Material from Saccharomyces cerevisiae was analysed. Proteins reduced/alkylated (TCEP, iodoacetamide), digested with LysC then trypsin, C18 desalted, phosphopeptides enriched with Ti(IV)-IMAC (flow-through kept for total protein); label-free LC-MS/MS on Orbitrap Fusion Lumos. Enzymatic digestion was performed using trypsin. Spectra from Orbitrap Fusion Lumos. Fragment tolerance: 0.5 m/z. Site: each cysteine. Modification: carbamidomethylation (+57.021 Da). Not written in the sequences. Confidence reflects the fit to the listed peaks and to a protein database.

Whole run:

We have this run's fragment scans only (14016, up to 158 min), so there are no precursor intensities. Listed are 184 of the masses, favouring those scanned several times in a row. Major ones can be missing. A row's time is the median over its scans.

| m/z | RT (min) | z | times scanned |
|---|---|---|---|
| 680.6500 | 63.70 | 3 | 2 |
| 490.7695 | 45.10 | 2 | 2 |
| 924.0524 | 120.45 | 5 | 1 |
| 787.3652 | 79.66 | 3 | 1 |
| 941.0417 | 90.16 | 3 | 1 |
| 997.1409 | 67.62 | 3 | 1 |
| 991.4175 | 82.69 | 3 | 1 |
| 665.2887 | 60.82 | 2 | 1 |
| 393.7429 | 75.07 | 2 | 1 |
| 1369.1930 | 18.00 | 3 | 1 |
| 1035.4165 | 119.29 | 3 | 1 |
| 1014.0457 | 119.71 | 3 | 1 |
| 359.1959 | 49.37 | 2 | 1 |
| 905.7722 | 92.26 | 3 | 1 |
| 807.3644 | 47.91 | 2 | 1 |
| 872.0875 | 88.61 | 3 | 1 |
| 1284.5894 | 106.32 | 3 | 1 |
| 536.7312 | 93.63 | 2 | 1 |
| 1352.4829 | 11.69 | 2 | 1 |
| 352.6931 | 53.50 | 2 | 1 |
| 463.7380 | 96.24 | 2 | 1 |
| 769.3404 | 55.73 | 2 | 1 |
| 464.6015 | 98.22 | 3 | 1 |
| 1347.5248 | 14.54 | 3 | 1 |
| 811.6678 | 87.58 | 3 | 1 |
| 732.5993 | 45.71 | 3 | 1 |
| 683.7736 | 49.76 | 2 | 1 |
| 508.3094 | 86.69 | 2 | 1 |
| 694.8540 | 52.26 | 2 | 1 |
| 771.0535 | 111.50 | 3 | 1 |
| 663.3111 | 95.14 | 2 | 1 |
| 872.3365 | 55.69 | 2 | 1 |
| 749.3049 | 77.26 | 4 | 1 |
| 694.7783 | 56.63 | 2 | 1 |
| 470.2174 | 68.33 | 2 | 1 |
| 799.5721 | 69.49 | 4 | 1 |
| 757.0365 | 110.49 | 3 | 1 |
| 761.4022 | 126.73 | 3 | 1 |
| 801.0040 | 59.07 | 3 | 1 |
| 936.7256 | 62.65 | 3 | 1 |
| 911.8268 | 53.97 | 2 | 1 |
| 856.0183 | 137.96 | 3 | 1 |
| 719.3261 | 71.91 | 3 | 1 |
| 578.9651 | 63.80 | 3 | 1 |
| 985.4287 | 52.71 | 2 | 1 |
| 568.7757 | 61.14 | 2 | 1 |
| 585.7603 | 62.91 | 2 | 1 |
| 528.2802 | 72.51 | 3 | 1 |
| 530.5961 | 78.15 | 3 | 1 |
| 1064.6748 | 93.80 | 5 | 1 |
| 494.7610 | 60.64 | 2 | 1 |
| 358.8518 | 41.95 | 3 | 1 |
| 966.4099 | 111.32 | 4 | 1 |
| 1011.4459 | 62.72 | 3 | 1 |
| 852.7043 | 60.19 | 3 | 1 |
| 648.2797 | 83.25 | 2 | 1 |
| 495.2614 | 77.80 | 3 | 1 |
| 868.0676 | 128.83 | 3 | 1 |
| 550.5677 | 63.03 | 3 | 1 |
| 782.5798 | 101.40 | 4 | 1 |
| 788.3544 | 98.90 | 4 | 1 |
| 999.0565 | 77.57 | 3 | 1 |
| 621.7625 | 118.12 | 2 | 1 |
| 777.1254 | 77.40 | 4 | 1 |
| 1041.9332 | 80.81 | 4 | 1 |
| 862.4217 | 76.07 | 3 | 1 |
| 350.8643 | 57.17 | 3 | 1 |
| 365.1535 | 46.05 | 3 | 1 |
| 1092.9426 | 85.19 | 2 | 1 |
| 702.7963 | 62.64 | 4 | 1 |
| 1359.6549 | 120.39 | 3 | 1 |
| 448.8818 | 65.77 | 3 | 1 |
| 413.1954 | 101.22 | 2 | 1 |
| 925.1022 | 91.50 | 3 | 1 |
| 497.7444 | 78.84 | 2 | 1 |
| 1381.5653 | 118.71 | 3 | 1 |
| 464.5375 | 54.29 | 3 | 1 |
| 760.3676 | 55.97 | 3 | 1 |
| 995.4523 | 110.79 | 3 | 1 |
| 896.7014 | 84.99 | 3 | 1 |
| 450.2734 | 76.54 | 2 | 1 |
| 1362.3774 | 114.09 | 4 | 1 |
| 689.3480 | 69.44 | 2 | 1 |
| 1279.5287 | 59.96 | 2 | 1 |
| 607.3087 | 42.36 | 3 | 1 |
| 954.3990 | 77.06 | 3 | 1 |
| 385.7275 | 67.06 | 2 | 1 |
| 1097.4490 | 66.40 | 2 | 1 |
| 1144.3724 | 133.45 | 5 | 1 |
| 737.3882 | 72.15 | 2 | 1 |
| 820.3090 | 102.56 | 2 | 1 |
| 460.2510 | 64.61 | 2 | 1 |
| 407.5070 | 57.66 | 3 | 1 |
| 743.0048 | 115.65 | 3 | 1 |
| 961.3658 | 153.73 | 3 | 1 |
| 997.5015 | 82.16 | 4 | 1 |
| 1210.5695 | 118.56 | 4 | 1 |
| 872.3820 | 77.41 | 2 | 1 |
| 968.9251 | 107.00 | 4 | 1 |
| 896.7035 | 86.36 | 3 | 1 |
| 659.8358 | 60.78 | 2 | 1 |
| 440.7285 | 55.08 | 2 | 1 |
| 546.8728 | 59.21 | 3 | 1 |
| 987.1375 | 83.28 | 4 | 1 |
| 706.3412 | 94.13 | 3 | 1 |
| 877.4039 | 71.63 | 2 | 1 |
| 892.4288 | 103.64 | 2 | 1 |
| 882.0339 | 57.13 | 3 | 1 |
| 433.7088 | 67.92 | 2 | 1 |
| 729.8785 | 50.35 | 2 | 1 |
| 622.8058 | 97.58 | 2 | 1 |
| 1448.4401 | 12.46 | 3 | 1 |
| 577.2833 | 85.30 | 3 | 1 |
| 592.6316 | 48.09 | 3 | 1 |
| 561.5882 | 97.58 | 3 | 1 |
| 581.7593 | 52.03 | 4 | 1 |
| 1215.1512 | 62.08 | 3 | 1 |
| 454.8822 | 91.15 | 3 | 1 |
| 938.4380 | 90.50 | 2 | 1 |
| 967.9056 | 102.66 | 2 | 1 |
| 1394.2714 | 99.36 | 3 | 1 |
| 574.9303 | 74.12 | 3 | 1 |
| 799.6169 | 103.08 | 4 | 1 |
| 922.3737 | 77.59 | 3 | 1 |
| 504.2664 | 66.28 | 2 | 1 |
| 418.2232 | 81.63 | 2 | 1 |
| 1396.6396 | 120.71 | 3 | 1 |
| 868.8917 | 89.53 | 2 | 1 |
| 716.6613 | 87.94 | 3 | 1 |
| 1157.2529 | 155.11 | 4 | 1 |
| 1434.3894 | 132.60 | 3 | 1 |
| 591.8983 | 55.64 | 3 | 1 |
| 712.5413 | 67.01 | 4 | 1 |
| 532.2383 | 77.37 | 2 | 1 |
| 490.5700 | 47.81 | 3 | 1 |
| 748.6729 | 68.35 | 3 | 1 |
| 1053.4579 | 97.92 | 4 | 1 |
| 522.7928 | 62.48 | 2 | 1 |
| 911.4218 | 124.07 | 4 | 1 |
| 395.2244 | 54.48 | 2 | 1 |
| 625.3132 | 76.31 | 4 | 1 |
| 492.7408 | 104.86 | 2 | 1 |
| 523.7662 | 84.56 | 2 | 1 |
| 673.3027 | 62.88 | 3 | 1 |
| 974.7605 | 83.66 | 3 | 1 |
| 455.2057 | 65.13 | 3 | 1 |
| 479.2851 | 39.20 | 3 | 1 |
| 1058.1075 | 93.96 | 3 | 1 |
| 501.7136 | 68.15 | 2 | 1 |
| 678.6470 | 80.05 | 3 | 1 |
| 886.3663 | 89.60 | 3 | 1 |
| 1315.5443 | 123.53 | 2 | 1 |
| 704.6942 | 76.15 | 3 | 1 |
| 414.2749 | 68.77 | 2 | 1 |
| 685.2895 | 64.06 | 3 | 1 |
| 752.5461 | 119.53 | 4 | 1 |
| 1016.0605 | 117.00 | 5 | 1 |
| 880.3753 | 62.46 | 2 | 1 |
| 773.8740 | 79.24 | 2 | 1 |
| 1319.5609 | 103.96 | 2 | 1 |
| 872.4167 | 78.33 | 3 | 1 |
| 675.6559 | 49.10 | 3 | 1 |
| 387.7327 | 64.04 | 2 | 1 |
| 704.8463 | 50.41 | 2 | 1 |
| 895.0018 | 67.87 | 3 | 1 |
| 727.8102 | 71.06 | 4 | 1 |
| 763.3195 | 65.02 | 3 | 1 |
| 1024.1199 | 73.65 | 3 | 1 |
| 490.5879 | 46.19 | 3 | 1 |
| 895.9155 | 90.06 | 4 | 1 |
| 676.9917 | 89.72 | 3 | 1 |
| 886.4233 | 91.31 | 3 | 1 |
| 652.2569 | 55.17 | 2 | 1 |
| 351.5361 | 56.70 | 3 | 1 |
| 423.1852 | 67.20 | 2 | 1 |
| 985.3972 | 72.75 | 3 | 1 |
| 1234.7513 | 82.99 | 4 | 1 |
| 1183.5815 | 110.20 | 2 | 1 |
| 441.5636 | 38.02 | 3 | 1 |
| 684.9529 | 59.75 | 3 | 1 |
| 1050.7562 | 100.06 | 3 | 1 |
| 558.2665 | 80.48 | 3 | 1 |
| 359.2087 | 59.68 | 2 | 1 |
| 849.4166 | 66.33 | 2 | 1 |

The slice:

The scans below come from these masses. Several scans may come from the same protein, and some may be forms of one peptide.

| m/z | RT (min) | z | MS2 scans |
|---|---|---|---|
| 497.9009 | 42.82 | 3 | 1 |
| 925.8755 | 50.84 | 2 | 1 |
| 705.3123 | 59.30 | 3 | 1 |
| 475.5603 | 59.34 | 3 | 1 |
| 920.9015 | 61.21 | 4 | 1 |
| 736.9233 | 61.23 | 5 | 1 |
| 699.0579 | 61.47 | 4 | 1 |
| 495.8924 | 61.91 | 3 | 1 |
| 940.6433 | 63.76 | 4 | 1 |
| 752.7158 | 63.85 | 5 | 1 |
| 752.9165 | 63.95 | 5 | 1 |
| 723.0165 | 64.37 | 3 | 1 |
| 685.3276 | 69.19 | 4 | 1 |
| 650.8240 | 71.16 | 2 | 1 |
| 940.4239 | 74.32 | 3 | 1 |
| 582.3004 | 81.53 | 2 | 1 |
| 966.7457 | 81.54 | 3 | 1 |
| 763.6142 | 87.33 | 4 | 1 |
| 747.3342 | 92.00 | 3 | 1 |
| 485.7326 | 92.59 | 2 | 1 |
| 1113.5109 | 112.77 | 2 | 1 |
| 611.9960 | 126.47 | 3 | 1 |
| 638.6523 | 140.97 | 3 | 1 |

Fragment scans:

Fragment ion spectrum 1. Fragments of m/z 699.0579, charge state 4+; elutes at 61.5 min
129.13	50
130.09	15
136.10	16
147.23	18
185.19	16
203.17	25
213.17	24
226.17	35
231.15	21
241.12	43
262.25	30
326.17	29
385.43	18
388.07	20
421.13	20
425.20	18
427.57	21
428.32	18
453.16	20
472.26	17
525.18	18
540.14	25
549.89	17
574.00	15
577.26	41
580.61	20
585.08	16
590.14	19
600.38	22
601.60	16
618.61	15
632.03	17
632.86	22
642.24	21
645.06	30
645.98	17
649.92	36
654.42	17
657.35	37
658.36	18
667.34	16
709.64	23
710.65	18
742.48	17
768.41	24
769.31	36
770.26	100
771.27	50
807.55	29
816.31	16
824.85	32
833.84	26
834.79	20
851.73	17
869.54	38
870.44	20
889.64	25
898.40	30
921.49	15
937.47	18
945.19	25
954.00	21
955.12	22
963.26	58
Candidate: SDNKPDIVEEETEENKEDDSNNDK - 0.99
Source protein: Serine/threonine-protein kinase HRK1 (HRK1, Q08732)
Annotation:
147.23 y1 +K
262.25 y2 +D
577.26 y5 +SNN
654.42 y11++
769.31 y13++ +TE
833.84 y14++ +E
898.40 y15++ +E
963.26 y16++ +E
203.17 b2 +SD
657.35 b6
869.54 b8 +IV
129.13 y1-H2O
185.19 b2-H2O
742.48 a7
658.36 b6 iso1
870.44 b8 iso1

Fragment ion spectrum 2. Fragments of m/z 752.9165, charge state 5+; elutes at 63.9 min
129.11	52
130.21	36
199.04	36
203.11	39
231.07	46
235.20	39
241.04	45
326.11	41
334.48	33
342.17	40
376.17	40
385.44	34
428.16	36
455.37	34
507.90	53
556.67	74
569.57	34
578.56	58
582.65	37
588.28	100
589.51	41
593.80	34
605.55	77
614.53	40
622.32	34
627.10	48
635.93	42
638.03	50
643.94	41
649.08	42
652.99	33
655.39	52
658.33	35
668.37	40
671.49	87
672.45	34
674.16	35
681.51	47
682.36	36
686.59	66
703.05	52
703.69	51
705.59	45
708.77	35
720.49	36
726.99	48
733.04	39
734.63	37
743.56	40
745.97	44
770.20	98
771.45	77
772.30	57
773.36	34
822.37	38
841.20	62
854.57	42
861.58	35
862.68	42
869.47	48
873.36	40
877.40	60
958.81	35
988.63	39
Candidate: SDNKPDIVEEETEENKEDDSNNDKEST[+79.9663]PDNDK selected as M+1 - 0.30; or SDNKPDIVEEETEENKEDDSNNDKES[+79.9663]TPDNDK selected as M+1 - 0.20; or SDNKPDIVEEETEENKEDDS[+79.9663]NNDKESTPDNDK selected as M+1 - 0.10
Source protein: Serine/threonine-protein kinase HRK1 (HRK1, Q08732), if the peptide is right
Annotation under the best match:
376.17 y3 +NDK
588.28 y5 +PD
203.11 b2 +SD
869.47 b8
733.04 precursor-H3PO4^5

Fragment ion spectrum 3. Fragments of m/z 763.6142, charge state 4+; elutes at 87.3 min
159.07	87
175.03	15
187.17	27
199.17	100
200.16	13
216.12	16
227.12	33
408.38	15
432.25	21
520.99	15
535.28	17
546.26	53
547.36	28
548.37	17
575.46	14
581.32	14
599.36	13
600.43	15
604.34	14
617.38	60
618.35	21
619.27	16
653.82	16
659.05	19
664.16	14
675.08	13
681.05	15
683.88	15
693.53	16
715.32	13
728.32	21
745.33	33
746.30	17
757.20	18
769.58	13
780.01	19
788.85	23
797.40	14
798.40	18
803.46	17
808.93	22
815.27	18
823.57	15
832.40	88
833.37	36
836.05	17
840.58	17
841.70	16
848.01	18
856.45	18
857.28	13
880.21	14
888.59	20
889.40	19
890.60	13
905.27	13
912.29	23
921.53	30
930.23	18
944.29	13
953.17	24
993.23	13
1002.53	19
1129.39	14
Candidate: LLST[+79.9663]PSPVNRSHNSS[+79.9663]PTNGLSQANGTVR - 0.20; or LLSTPS[+79.9663]PVNRSHNSS[+79.9663]PTNGLSQANGTVR - 0.20; or LLS[+79.9663]TPSPVNRSHNSS[+79.9663]PTNGLSQANGTVR - 0.05; or LLST[+79.9663]PSPVNRSHNS[+79.9663]SPTNGLSQANGTVR - 0.05
Source protein: Protein ECM21 (ECM21, P38167), if the peptide is right
Annotation under the best match:
175.03 y1 +R
432.25 y4 +GTV
546.26 y5 +N
617.38 y6 +A
745.33 y7 +Q
832.40 y8 +S
1002.53 y10 +GL
227.12 b2 +LL
728.32 y7-NH3
581.32 b6-H3PO4
693.53 b13-H3PO4++
199.17 a2
618.35 y6 iso1
746.30 y7 iso1
833.37 y8 iso1

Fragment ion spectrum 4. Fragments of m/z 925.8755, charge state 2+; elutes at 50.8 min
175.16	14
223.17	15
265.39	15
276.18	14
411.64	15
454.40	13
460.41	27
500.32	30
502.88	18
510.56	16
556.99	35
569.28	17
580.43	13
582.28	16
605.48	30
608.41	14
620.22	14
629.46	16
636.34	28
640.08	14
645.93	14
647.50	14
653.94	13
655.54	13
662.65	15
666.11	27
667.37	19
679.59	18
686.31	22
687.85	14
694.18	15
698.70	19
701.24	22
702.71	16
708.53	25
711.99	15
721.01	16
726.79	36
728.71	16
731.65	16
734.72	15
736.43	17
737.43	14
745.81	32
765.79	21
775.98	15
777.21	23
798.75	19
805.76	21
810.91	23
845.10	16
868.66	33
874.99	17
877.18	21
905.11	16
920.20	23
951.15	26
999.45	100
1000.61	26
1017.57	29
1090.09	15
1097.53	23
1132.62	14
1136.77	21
Candidate: ENNSGDHPGS[+79.9663]GSELNTR - 0.45; or ENNSGDHPGSGS[+79.9663]ELNTR - 0.40; or ENNSGDHPGSGSELNT[+79.9663]R - 0.05
Source protein: Protein ECM21 (ECM21, P38167)
Annotation under the best match:
175.16 y1 +R
276.18 y2 +T
1097.53 y10
999.45 y10-H3PO4
500.32 y10-H3PO4++
877.18 precursor-H3PO4++
1000.61 y10-H3PO4 iso1

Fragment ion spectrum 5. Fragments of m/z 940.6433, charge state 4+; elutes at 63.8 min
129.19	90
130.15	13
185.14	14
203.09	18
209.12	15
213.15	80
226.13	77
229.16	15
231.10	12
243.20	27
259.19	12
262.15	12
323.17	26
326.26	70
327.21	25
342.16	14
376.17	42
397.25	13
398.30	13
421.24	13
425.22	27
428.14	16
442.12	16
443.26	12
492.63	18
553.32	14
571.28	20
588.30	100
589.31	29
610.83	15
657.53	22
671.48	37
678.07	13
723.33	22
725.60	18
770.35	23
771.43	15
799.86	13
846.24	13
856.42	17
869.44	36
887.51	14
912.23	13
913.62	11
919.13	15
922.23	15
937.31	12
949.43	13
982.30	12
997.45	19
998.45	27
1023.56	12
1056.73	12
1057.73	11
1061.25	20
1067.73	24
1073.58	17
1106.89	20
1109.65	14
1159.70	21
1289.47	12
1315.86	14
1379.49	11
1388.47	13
Against scan 1, this peptide measures about 966.34 Da heavier. Recurring here: that scan's b2, b8 and y2.
Candidate: SDNKPDIVEEETEENKEDDSNNDKEST[+79.9663]PDNDK - 0.60; or SDNKPDIVEEETEENKEDDSNNDKES[+79.9663]TPDNDK - 0.25; or SDNKPDIVEEETEENKEDDS[+79.9663]NNDKESTPDNDK - 0.05
Source protein: Serine/threonine-protein kinase HRK1 (HRK1, Q08732)
Annotation under the best match:
262.15 y2 +DK
376.17 y3 +N
588.30 y5 +PD
203.09 b2 +SD
770.35 b7
869.44 b8 +V
998.45 b9 +E
129.19 y1-H2O
723.33 y13-H3PO4++
185.14 b2-H2O
428.14 b4-NH3
887.51 y15++ or y8-H3PO4
589.31 y5 iso1
771.43 b7 iso1

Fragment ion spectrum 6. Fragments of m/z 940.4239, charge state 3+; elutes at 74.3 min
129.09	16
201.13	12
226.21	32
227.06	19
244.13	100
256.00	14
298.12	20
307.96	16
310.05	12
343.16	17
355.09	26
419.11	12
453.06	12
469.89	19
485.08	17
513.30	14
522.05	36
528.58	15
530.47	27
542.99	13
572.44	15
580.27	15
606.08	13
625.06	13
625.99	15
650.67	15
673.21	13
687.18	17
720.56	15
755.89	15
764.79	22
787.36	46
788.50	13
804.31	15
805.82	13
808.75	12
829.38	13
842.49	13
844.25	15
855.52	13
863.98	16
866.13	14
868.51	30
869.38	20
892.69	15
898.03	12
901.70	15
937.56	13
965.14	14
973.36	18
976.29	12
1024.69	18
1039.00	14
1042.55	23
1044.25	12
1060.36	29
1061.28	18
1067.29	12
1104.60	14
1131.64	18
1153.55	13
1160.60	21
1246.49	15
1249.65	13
Candidate: RANSNEDGESVSS[+79.9663]IQES[+79.9663]PKISAQPK selected as M+1 - 0.55; or RANSNEDGESVS[+79.9663]SIQES[+79.9663]PKISAQPK selected as M+1 - 0.30; or RANSNEDGES[+79.9663]VSSIQES[+79.9663]PKISAQPK selected as M+1 - 0.10
Source protein: EH domain-containing and endocytosis protein 1 (EDE1, P34216)
Annotation under the best match:
244.13 y2 +PK
868.51 y8
787.36 b7
844.25 b8 +G
973.36 b9 +E
1060.36 b10 +S
580.27 b11++ +V
1246.49 b12 +S
892.69 b16++
976.29 b17++ +S[+79.9663]
226.21 y2-H2O
937.56 y9-H3PO4
129.09 a1 or y1-H2O
788.50 b7 iso1
869.38 y8 iso1
1061.28 b10 iso1

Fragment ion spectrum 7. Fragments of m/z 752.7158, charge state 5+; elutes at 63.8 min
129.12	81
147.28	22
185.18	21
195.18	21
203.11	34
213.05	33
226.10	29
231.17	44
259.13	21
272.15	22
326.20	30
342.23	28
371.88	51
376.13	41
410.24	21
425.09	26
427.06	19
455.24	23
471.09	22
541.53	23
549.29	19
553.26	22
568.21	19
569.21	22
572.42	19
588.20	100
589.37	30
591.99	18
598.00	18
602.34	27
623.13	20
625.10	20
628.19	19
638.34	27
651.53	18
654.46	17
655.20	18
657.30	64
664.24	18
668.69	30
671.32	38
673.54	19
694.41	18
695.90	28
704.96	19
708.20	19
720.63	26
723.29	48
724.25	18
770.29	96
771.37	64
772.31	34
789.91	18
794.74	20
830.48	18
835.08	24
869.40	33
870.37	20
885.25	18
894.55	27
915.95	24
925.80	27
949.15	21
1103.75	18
Against scan 1, this peptide measures about 966.34 Da heavier. Shared peaks include scan 1's b2, b6 and b8.
Candidate: SDNKPDIVEEETEENKEDDSNNDKEST[+79.9663]PDNDK - 0.55; or SDNKPDIVEEETEENKEDDSNNDKES[+79.9663]TPDNDK - 0.20; or SDNKPDIVEEETEENKEDDS[+79.9663]NNDKESTPDNDK - 0.10
Source protein: Serine/threonine-protein kinase HRK1 (HRK1, Q08732)
Annotation under the best match:
376.13 y3 +NDK
588.20 y5 +PD
203.11 b2 +SD
657.30 b6
770.29 b7 +I
869.40 b8 +V
129.12 y1-H2O
671.32 y6-H3PO4
723.29 y13-H3PO4++
589.37 y5 iso1
870.37 b8 iso1

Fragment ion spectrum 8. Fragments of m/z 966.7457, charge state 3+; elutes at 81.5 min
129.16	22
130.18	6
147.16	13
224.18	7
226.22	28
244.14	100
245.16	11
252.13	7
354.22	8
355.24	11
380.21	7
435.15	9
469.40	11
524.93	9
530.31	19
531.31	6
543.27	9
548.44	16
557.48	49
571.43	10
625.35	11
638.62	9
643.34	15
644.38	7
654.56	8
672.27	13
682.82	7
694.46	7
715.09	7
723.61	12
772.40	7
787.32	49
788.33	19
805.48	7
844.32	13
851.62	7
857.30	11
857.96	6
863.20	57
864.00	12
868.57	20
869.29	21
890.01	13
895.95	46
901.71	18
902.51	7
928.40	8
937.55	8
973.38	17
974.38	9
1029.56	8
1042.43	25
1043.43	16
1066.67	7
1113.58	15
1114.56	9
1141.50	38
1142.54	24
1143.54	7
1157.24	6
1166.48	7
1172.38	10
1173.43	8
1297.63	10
Candidate: RANSNEDGESVS[+79.9663]S[+79.9663]IQES[+79.9663]PKISAQPK - 0.40; or RANSNEDGES[+79.9663]VSS[+79.9663]IQES[+79.9663]PKISAQPK - 0.40; or RANSNEDGES[+79.9663]VS[+79.9663]SIQES[+79.9663]PKISAQPK - 0.20
Source protein: EH domain-containing and endocytosis protein 1 (EDE1, P34216)
Annotation under the best match:
147.16 y1 +K
244.14 y2 +P
530.31 y5 +SAQ
643.34 y6 +I
868.57 y8 +PK
524.93 y13+++
543.27 b5
672.27 b6 +E
787.32 b7 +D
844.32 b8 +G
973.38 b9 +E
226.22 y2-H2O
354.22 y3-H2O
355.24 y3-NH3
625.35 y6-H2O
937.55 y9-H3PO4
1066.67 y10-H3PO4
694.46 y12-H2O++
1042.43 b10-H2O
1141.50 b11-H2O
129.16 a1 or y1-H2O
469.40 y9-H3PO4++ or y12+++
531.31 y5 iso1
644.38 y6 iso1
788.33 b7 iso1
974.38 b9 iso1
1142.54 b11-H2O iso1

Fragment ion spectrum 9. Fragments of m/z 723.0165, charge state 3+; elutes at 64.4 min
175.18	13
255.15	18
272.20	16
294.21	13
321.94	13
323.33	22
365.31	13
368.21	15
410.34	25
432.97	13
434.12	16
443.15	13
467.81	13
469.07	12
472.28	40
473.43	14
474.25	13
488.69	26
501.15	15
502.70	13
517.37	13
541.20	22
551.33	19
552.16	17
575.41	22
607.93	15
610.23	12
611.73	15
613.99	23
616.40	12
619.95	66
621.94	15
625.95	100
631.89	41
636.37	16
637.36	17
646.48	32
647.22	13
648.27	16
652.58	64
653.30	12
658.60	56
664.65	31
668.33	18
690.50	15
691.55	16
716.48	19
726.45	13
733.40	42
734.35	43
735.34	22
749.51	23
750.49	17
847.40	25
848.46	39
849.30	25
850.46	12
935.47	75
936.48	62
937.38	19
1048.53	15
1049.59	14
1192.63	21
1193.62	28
Candidate: RHS[+79.9663]TTAIQGSISDSATTTPR - 0.50; or RHST[+79.9663]TAIQGSISDSATTTPR - 0.30; or RHSTT[+79.9663]AIQGSISDSATTTPR - 0.15
Source protein: Protein ECM21 (ECM21, P38167)
Annotation under the best match:
175.18 y1 +R
272.20 y2 +P
575.41 y5 +TTT
646.48 y6 +A
733.40 y7 +S
848.46 y8 +D
935.47 y9 +S
1048.53 y10 +I
1192.63 y12 +GS
294.21 b2 +RH
734.35 b6
255.15 y2-NH3
636.37 b6-H3PO4
749.51 b7-H3PO4
467.81 b9-H3PO4++
551.33 b10-H2O++
607.93 b11-H2O++
847.40 b7 or b16++
690.50 precursor-H3PO4+++
735.34 b6 iso1
849.30 y8 iso1

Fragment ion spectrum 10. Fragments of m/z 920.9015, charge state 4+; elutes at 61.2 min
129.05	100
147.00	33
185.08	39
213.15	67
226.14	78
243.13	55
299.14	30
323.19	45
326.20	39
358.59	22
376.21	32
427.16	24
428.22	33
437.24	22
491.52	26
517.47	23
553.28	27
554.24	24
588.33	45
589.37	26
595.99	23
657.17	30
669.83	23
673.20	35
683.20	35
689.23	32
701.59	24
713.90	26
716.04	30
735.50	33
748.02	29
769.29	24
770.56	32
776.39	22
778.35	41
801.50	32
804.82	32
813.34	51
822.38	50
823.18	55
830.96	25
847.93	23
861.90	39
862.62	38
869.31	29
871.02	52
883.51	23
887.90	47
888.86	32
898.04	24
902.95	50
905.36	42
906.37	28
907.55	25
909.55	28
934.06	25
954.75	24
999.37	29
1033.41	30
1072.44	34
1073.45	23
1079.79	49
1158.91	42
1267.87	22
Candidate: SDNKPDIVEEETEENKEDDSNNDKESTPDNDK selected as M+1 - 0.85
Source protein: Serine/threonine-protein kinase HRK1 (HRK1, Q08732)
Annotation:
147.00 y1 +K
376.21 y3 +ND
588.33 y5 +PD
689.23 y6 +T
776.39 y7 +S
905.36 y8 +E
1033.41 y9 +K
517.47 y9++
657.17 b6
869.31 b8 +IV
701.59 b18+++
129.05 y1-H2O
185.08 b2-H2O
427.16 b4-H2O
906.37 y8 iso1

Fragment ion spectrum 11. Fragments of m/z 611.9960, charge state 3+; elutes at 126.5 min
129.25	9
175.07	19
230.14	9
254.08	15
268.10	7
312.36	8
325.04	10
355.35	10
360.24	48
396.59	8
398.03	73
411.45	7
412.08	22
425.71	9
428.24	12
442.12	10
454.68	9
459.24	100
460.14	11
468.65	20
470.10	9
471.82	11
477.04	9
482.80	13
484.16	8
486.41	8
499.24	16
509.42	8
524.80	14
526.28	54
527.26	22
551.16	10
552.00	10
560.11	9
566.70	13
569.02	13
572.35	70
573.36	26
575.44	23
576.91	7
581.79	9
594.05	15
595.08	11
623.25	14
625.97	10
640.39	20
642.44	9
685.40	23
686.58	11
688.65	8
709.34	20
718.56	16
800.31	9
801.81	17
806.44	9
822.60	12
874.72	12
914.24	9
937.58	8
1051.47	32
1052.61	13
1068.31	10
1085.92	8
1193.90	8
Candidate: RPSSVLS[+79.9663]LNDLLVGQR - 0.99
Source protein: Regulatory protein MIG1 (MIG1, P27705)
Annotation:
175.07 y1 +R
360.24 y3 +GQ
459.24 y4 +V
230.14 y4++
572.35 y5 +L
685.40 y6 +L
800.31 y7 +D
254.08 b2 +RP
428.24 b4 +SS
640.39 b6 +VL
575.44 b10++
709.34 b7-H3PO4
355.35 b7-H3PO4++
468.65 b9-H3PO4++
1051.47 b10-H3PO4
526.28 b10-H3PO4++
499.24 a5
688.65 b12++ or b13-H3PO4++
460.14 y4 iso1
573.36 y5 iso1
686.58 y6 iso1
1052.61 b10-H3PO4 iso1

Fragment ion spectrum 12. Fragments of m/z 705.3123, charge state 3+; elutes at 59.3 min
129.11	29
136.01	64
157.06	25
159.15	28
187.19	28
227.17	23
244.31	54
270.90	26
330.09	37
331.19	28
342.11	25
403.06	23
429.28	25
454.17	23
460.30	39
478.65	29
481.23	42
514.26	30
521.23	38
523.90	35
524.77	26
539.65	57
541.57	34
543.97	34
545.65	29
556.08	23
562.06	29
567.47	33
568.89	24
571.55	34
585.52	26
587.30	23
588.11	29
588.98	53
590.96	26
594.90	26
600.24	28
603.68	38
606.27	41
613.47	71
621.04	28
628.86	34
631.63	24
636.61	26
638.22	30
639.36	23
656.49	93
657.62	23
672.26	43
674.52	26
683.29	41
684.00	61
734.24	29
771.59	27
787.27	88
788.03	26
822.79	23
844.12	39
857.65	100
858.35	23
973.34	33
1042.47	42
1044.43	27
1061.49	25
Candidate: RANSNEDGESVS[+79.9663]SIQESPK - 0.45; or RANSNEDGESVSS[+79.9663]IQESPK - 0.35; or RANSNEDGES[+79.9663]VSSIQESPK - 0.15
Source protein: EH domain-containing and endocytosis protein 1 (EDE1, P34216)
Annotation under the best match:
244.31 y2 +PK
460.30 y4 +ES
588.11 y5 +Q
571.55 y10++
342.11 b3 +RAN
672.26 b6 +SNE
787.27 b7 +D
973.34 b9 +GE
227.17 y2-NH3
129.11 a1 or y1-H2O
429.28 b4 or y8-H3PO4++

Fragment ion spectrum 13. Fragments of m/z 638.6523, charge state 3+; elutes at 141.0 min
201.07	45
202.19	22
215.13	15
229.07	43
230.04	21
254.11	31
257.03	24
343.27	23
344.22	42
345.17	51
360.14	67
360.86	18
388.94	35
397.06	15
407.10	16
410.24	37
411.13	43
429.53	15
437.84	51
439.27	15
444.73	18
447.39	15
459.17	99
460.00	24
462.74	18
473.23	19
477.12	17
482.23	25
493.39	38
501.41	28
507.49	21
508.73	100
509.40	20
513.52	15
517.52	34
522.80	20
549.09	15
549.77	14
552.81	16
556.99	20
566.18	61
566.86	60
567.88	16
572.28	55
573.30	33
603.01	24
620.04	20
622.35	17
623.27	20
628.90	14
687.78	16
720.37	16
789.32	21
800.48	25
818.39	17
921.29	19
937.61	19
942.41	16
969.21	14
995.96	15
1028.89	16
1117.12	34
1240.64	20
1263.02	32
Relative to scan 11, the neutral mass is about 79.97 Da heavier. Recurring here: that scan's b2, y3, y4, y5 and y7. Shifted by that mass: that scan's b6 to 720.37.
Candidate: RPS[+79.9663]SVLS[+79.9663]LNDLLVGQR - 0.50; or RPSS[+79.9663]VLS[+79.9663]LNDLLVGQR - 0.45
Source protein: Regulatory protein MIG1 (MIG1, P27705)
Annotation under the best match:
360.14 y3 +GQR
459.17 y4 +V
572.28 y5 +L
800.48 y7 +DL
254.11 b2 +RP
720.37 b6
360.86 b6++
410.24 b4-H3PO4
622.35 b6-H3PO4
789.32 b7-H3PO4
508.73 b9-H3PO4++
566.18 b10-H3PO4++
623.27 b11-H3PO4++
460.00 y4 iso1

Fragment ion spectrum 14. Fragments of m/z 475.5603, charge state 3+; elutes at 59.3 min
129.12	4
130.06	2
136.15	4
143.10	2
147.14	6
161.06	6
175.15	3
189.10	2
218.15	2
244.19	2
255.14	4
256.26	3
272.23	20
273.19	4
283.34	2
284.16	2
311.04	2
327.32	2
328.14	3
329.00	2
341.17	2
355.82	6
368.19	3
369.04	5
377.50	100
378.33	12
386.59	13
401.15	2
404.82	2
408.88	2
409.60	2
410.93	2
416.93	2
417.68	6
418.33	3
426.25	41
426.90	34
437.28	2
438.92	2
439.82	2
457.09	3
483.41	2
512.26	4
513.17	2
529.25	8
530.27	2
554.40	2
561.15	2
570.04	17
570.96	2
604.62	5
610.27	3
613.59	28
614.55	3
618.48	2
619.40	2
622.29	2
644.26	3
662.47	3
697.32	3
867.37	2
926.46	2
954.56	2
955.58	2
Candidate: TSGRLS[+79.9663]VDQEPR - 0.95
Source protein: Protein ECM21 (ECM21, P38167)
Annotation:
175.15 y1 +R
272.23 y2 +P
401.15 y3 +E
529.25 y4 +Q
644.26 y5 +D
662.47 y11++
255.14 y2-NH3
570.04 y10-H3PO4++
613.59 y11-H3PO4++
926.46 b9-H3PO4
161.06 a2
218.15 a3
530.27 y4 iso1

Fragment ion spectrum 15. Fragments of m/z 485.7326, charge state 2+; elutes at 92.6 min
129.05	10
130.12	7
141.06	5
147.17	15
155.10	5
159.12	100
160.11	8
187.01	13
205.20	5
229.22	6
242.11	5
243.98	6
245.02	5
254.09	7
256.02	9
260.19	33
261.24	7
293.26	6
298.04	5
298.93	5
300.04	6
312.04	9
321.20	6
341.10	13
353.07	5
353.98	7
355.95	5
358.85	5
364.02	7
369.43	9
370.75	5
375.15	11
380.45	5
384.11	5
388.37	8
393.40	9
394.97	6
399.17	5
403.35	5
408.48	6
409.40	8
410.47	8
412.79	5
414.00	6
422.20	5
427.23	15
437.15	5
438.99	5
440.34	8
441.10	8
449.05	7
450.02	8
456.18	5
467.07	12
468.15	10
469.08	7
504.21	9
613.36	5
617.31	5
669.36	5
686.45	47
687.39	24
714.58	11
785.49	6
Candidate: SVS[+79.9663]LEDLK - 0.95
Source protein: Factor arrest protein 11 (FAR11, P53917)
Annotation:
147.17 y1 +K
260.19 y2 +L
375.15 y3 +D
504.21 y4 +E
617.31 y5 +L
187.01 b2 +SV
353.98 b3 +S[+79.9663]
467.07 b4 +L
129.05 y1-H2O
242.11 y2-H2O
686.45 y6-H3PO4
785.49 y7-H3PO4
393.40 y7-H3PO4++
256.02 b3-H3PO4
449.05 b4-H2O
613.36 b6-H3PO4
159.12 a2
687.39 y6-H3PO4 iso1

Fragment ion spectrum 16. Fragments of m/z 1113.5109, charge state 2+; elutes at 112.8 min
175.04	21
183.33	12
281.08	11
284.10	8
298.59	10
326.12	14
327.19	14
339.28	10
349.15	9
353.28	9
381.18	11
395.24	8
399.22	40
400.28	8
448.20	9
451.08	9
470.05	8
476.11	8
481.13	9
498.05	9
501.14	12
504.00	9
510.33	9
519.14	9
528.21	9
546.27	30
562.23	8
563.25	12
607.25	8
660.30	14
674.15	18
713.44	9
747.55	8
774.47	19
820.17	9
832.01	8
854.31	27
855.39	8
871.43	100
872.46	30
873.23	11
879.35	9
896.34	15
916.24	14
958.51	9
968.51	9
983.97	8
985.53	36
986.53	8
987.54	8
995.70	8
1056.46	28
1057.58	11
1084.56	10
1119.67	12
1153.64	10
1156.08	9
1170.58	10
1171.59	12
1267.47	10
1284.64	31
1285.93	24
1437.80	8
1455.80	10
Candidate: S[+79.9663]LTDFQGLNNANPNNNGSLR - 0.90; or SLT[+79.9663]DFQGLNNANPNNNGSLR - 0.10
Source protein: Regulatory protein MIG1 (MIG1, P27705)
Annotation under the best match:
175.04 y1 +R
660.30 y6
774.47 y7 +N
871.43 y8 +P
985.53 y9 +N
1170.58 y11 +NA
1284.64 y12 +N
281.08 b2 +S[+79.9663]L
854.31 y8-NH3
968.51 y9-NH3
284.10 b3-H3PO4
399.22 b4-H3PO4
958.51 b9-H3PO4
546.27 y5 or b5-H3PO4
1056.46 b9 or y10
400.28 b4-H3PO4 iso1
855.39 y8-NH3 iso1
872.46 y8 iso1
986.53 y9 iso1

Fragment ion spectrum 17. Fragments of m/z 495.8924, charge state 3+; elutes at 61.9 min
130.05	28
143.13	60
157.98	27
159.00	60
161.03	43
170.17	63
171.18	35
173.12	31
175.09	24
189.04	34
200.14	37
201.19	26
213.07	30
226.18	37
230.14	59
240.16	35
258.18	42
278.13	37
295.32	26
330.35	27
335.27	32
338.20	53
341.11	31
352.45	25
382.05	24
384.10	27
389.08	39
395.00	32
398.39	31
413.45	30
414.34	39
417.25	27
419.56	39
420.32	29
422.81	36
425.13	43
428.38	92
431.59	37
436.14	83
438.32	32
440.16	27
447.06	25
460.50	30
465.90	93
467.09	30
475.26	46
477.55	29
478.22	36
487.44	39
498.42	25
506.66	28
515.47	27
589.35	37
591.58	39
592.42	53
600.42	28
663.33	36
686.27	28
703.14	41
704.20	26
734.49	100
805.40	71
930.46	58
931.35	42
Candidate: STS[+79.9663]TVNLNNHYR - 0.70; or STST[+79.9663]VNLNNHYR - 0.20; or ST[+79.9663]STVNLNNHYR - 0.05
Source protein: Serine/threonine-protein kinase HRK1 (HRK1, Q08732)
Annotation under the best match:
175.09 y1 +R
338.20 y2 +Y
475.26 y3 +H
589.35 y4 +N
295.32 y4++
703.14 y5 +N
352.45 y5++
930.46 y7 +NL
465.90 y7++
515.47 y8++ +V
189.04 b2 +ST
686.27 y5-NH3
600.42 y10-H3PO4++
258.18 b3-H3PO4
161.03 a2
440.16 b8-H2O++ or b4-NH3
931.35 y7 iso1

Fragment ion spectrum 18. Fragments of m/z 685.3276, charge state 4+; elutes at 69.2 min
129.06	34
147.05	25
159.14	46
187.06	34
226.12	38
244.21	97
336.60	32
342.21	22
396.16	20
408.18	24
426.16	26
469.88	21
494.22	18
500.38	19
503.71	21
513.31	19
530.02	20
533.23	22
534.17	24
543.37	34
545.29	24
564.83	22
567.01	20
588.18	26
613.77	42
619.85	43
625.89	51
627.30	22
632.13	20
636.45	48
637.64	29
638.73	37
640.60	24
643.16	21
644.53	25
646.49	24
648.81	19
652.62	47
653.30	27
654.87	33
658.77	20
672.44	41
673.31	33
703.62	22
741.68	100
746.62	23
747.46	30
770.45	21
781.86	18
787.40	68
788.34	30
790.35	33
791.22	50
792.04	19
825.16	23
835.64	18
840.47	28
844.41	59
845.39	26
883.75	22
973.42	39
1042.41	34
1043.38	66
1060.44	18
Candidate: RANSNEDGESVSSIQES[+79.9663]PKISAQPK - 0.90
Source protein: EH domain-containing and endocytosis protein 1 (EDE1, P34216)
Annotation:
147.05 y1 +K
244.21 y2 +P
703.62 y12++
790.35 y14++ +SS
883.75 y16++ +SV
342.21 b3 +RAN
543.37 b5 +SN
672.44 b6 +E
787.40 b7 +D
844.41 b8 +G
973.42 b9 +E
1060.44 b10 +S
226.12 y2-H2O
513.31 y5-NH3
741.68 y14-H3PO4++
129.06 y1-H2O or a1
788.34 b7 iso1
845.39 b8 iso1

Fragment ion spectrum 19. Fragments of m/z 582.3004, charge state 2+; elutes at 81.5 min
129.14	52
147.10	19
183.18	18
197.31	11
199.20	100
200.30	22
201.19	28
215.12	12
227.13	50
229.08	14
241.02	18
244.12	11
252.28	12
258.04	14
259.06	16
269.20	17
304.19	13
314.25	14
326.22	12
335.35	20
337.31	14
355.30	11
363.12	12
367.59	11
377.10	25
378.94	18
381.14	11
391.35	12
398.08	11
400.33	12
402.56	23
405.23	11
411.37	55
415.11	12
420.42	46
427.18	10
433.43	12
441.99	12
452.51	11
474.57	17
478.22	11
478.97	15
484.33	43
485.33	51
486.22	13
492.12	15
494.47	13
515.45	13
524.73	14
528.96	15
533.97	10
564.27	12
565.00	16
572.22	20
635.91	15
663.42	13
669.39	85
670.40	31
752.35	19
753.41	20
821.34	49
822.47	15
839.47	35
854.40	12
Candidate: LLST[+79.9663]PSPVNR - 0.95
Source protein: Protein ECM21 (ECM21, P38167)
Annotation:
485.33 y4
572.22 y5 +S
669.39 y6 +P
335.35 y6++
227.13 b2 +LL
314.25 b3 +S
752.35 y7-H3PO4
839.47 y8-H3PO4
420.42 y8-H3PO4++
199.20 a2
486.22 y4 iso1
670.40 y6 iso1

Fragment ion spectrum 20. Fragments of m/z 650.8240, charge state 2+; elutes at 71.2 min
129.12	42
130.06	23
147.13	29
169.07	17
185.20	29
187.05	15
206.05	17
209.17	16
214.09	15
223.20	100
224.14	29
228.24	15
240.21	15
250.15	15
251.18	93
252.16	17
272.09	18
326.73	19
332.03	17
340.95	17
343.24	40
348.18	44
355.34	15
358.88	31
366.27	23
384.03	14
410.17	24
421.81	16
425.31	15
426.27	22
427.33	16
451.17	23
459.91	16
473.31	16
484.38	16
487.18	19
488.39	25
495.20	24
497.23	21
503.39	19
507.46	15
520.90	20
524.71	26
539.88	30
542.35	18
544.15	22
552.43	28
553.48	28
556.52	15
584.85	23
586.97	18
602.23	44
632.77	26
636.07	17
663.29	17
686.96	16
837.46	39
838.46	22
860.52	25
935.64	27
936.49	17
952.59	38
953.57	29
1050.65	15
Candidate: HLDPSLNT[+79.9663]PVK - 0.95
Source protein: Topoisomerase I damage affected protein 11 (TDA11, P38854)
Annotation:
147.13 y1 +K
343.24 y3 +PV
838.46 y7
1050.65 y9 +DP
251.18 b2 +HL
366.27 b3 +D
663.29 b6 +PSL
129.12 y1-H2O
228.24 y2-H2O
426.27 y4-H3PO4
837.46 y8-H3PO4
952.59 y9-H3PO4
348.18 b3-H2O
860.52 b8-H3PO4
223.20 a2
602.23 precursor-H3PO4++
953.57 y9-H3PO4 iso1

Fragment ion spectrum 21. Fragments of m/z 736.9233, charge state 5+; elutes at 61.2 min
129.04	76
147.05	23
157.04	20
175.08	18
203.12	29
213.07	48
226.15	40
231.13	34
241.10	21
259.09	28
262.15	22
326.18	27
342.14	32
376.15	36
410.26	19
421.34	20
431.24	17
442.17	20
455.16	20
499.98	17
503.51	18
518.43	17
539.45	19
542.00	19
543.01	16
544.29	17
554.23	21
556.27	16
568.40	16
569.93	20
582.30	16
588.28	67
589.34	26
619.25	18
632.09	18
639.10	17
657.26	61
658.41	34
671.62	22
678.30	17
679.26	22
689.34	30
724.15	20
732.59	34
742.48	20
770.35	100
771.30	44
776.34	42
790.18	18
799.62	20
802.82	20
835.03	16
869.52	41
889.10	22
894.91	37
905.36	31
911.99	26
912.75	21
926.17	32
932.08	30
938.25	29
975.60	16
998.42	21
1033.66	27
Candidate: SDNKPDIVEEETEENKEDDSNNDKESTPDNDK selected as M+1 - 0.98
Source protein: Serine/threonine-protein kinase HRK1 (HRK1, Q08732)
Annotation:
147.05 y1 +K
262.15 y2 +D
376.15 y3 +N
588.28 y5 +PD
689.34 y6 +T
776.34 y7 +S
905.36 y8 +E
911.99 y16++
894.91 y23+++
203.12 b2 +SD
657.26 b6
770.35 b7 +I
869.52 b8 +V
998.42 b9 +E
499.98 b9++
679.26 b12++ +EET
129.04 y1-H2O
175.08 a2
589.34 y5 iso1
658.41 b6 iso1
771.30 b7 iso1

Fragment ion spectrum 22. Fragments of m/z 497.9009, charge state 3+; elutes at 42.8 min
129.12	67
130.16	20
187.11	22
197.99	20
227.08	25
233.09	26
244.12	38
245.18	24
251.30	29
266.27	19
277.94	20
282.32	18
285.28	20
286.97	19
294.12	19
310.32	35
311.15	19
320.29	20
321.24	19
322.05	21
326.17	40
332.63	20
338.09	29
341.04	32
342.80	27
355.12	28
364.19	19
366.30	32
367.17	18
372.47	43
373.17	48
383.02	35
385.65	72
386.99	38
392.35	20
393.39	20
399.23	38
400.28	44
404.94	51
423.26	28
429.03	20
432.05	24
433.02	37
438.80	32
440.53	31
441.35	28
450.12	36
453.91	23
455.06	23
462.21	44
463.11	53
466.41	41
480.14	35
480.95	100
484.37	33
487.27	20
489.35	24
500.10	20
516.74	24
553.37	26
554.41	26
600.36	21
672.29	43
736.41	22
Candidate: no reliable match

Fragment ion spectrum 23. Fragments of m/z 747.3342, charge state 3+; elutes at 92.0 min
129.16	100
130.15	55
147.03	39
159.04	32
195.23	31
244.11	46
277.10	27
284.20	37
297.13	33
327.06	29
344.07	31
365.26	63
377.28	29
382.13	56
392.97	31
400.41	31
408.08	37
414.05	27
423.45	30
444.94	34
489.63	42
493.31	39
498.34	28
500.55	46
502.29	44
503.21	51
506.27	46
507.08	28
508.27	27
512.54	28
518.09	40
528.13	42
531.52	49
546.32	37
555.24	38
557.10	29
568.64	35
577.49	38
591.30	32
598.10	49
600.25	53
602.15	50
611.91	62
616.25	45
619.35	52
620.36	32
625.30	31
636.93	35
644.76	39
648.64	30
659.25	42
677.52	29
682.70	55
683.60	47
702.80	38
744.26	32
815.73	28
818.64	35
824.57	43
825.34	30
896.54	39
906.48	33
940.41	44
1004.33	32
Candidate: TKFEIGESGGNDPYM[+15.9949]VSS[+79.9663]PK selected as M+1 - 0.65; or TKFEIGESGGNDPYM[+15.9949]VS[+79.9663]SPK selected as M+1 - 0.30
Source protein: Regulatory protein MIG1 (MIG1, P27705)
Annotation under the best match:
147.03 y1 +K
244.11 y2 +P
498.34 y4 +SS[+79.9663]
744.26 y6 +M[+15.9949]V
1004.33 y8 +PY
377.28 b3 +TKF
506.27 b4 +E
619.35 b5 +I

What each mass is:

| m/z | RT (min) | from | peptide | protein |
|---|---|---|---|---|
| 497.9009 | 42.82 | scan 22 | unknown | - |
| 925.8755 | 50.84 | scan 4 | ENNSGDHPGS[+79.9663]GSELNTR (site uncertain) | ECM21 |
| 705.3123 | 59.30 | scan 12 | RANSNEDGESVS[+79.9663]SIQESPK (site uncertain) | EDE1 |
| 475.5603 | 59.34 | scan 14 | TSGRLS[+79.9663]VDQEPR | ECM21 |
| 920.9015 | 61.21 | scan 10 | SDNKPDIVEEETEENKEDDSNNDKESTPDNDK selected as M+1 | HRK1 |
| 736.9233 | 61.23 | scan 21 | SDNKPDIVEEETEENKEDDSNNDKESTPDNDK selected as M+1 | HRK1 |
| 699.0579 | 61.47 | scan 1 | SDNKPDIVEEETEENKEDDSNNDK | HRK1 |
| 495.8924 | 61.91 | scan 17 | STS[+79.9663]TVNLNNHYR (site uncertain) | HRK1 |
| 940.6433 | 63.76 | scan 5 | SDNKPDIVEEETEENKEDDSNNDKEST[+79.9663]PDNDK (site uncertain) | HRK1 |
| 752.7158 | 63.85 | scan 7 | SDNKPDIVEEETEENKEDDSNNDKEST[+79.9663]PDNDK (site uncertain) | HRK1 |
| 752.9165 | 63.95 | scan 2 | SDNKPDIVEEETEENKEDDSNNDKEST[+79.9663]PDNDK selected as M+1 (only a guess) | HRK1, if the peptide is right |
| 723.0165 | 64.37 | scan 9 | RHS[+79.9663]TTAIQGSISDSATTTPR (site uncertain) | ECM21 |
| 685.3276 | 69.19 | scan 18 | RANSNEDGESVSSIQES[+79.9663]PKISAQPK | EDE1 |
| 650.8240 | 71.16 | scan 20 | HLDPSLNT[+79.9663]PVK | TDA11 |
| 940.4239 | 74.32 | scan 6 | RANSNEDGESVSS[+79.9663]IQES[+79.9663]PKISAQPK selected as M+1 (site uncertain) | EDE1 |
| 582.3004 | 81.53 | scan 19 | LLST[+79.9663]PSPVNR | ECM21 |
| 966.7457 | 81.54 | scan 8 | RANSNEDGESVS[+79.9663]S[+79.9663]IQES[+79.9663]PKISAQPK (site uncertain) | EDE1 |
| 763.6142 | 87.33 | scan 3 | LLST[+79.9663]PSPVNRSHNSS[+79.9663]PTNGLSQANGTVR (only a guess) | ECM21, if the peptide is right |
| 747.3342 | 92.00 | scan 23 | TKFEIGESGGNDPYM[+15.9949]VSS[+79.9663]PK selected as M+1 (site uncertain) | MIG1 |
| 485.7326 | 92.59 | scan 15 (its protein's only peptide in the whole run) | SVS[+79.9663]LEDLK | FAR11 (rests on one peptide) |
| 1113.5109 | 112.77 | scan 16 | S[+79.9663]LTDFQGLNNANPNNNGSLR (site uncertain) | MIG1 |
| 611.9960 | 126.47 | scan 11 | RPSSVLS[+79.9663]LNDLLVGQR | MIG1 |
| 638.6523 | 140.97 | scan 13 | RPS[+79.9663]SVLS[+79.9663]LNDLLVGQR (site uncertain) | MIG1 |

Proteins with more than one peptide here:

- Scans 1, 5, 7, 10, 17 and 21: 3 peptides of Serine/threonine-protein kinase HRK1 (HRK1, Q08732). These scans cover residues 158-169 and 503-534 of its 759 residues. Scan 2 may belong here too.
- Scans 4, 9, 14 and 19: 4 peptides of Protein ECM21 (ECM21, P38167). These scans cover residues 106-125, 135-146, 297-313 and 1025-1034 of its 1117 residues. Scan 3 may belong here too.
- Scans 6, 8, 12 and 18: 2 peptides of EH domain-containing and endocytosis protein 1 (EDE1, P34216). These scans cover residues 1084-1108 of its 1381 residues.
- Scans 11, 13, 16 and 23: 3 peptides of Regulatory protein MIG1 (MIG1, P27705). These scans cover residues 162-181, 278-297 and 308-323 of its 504 residues.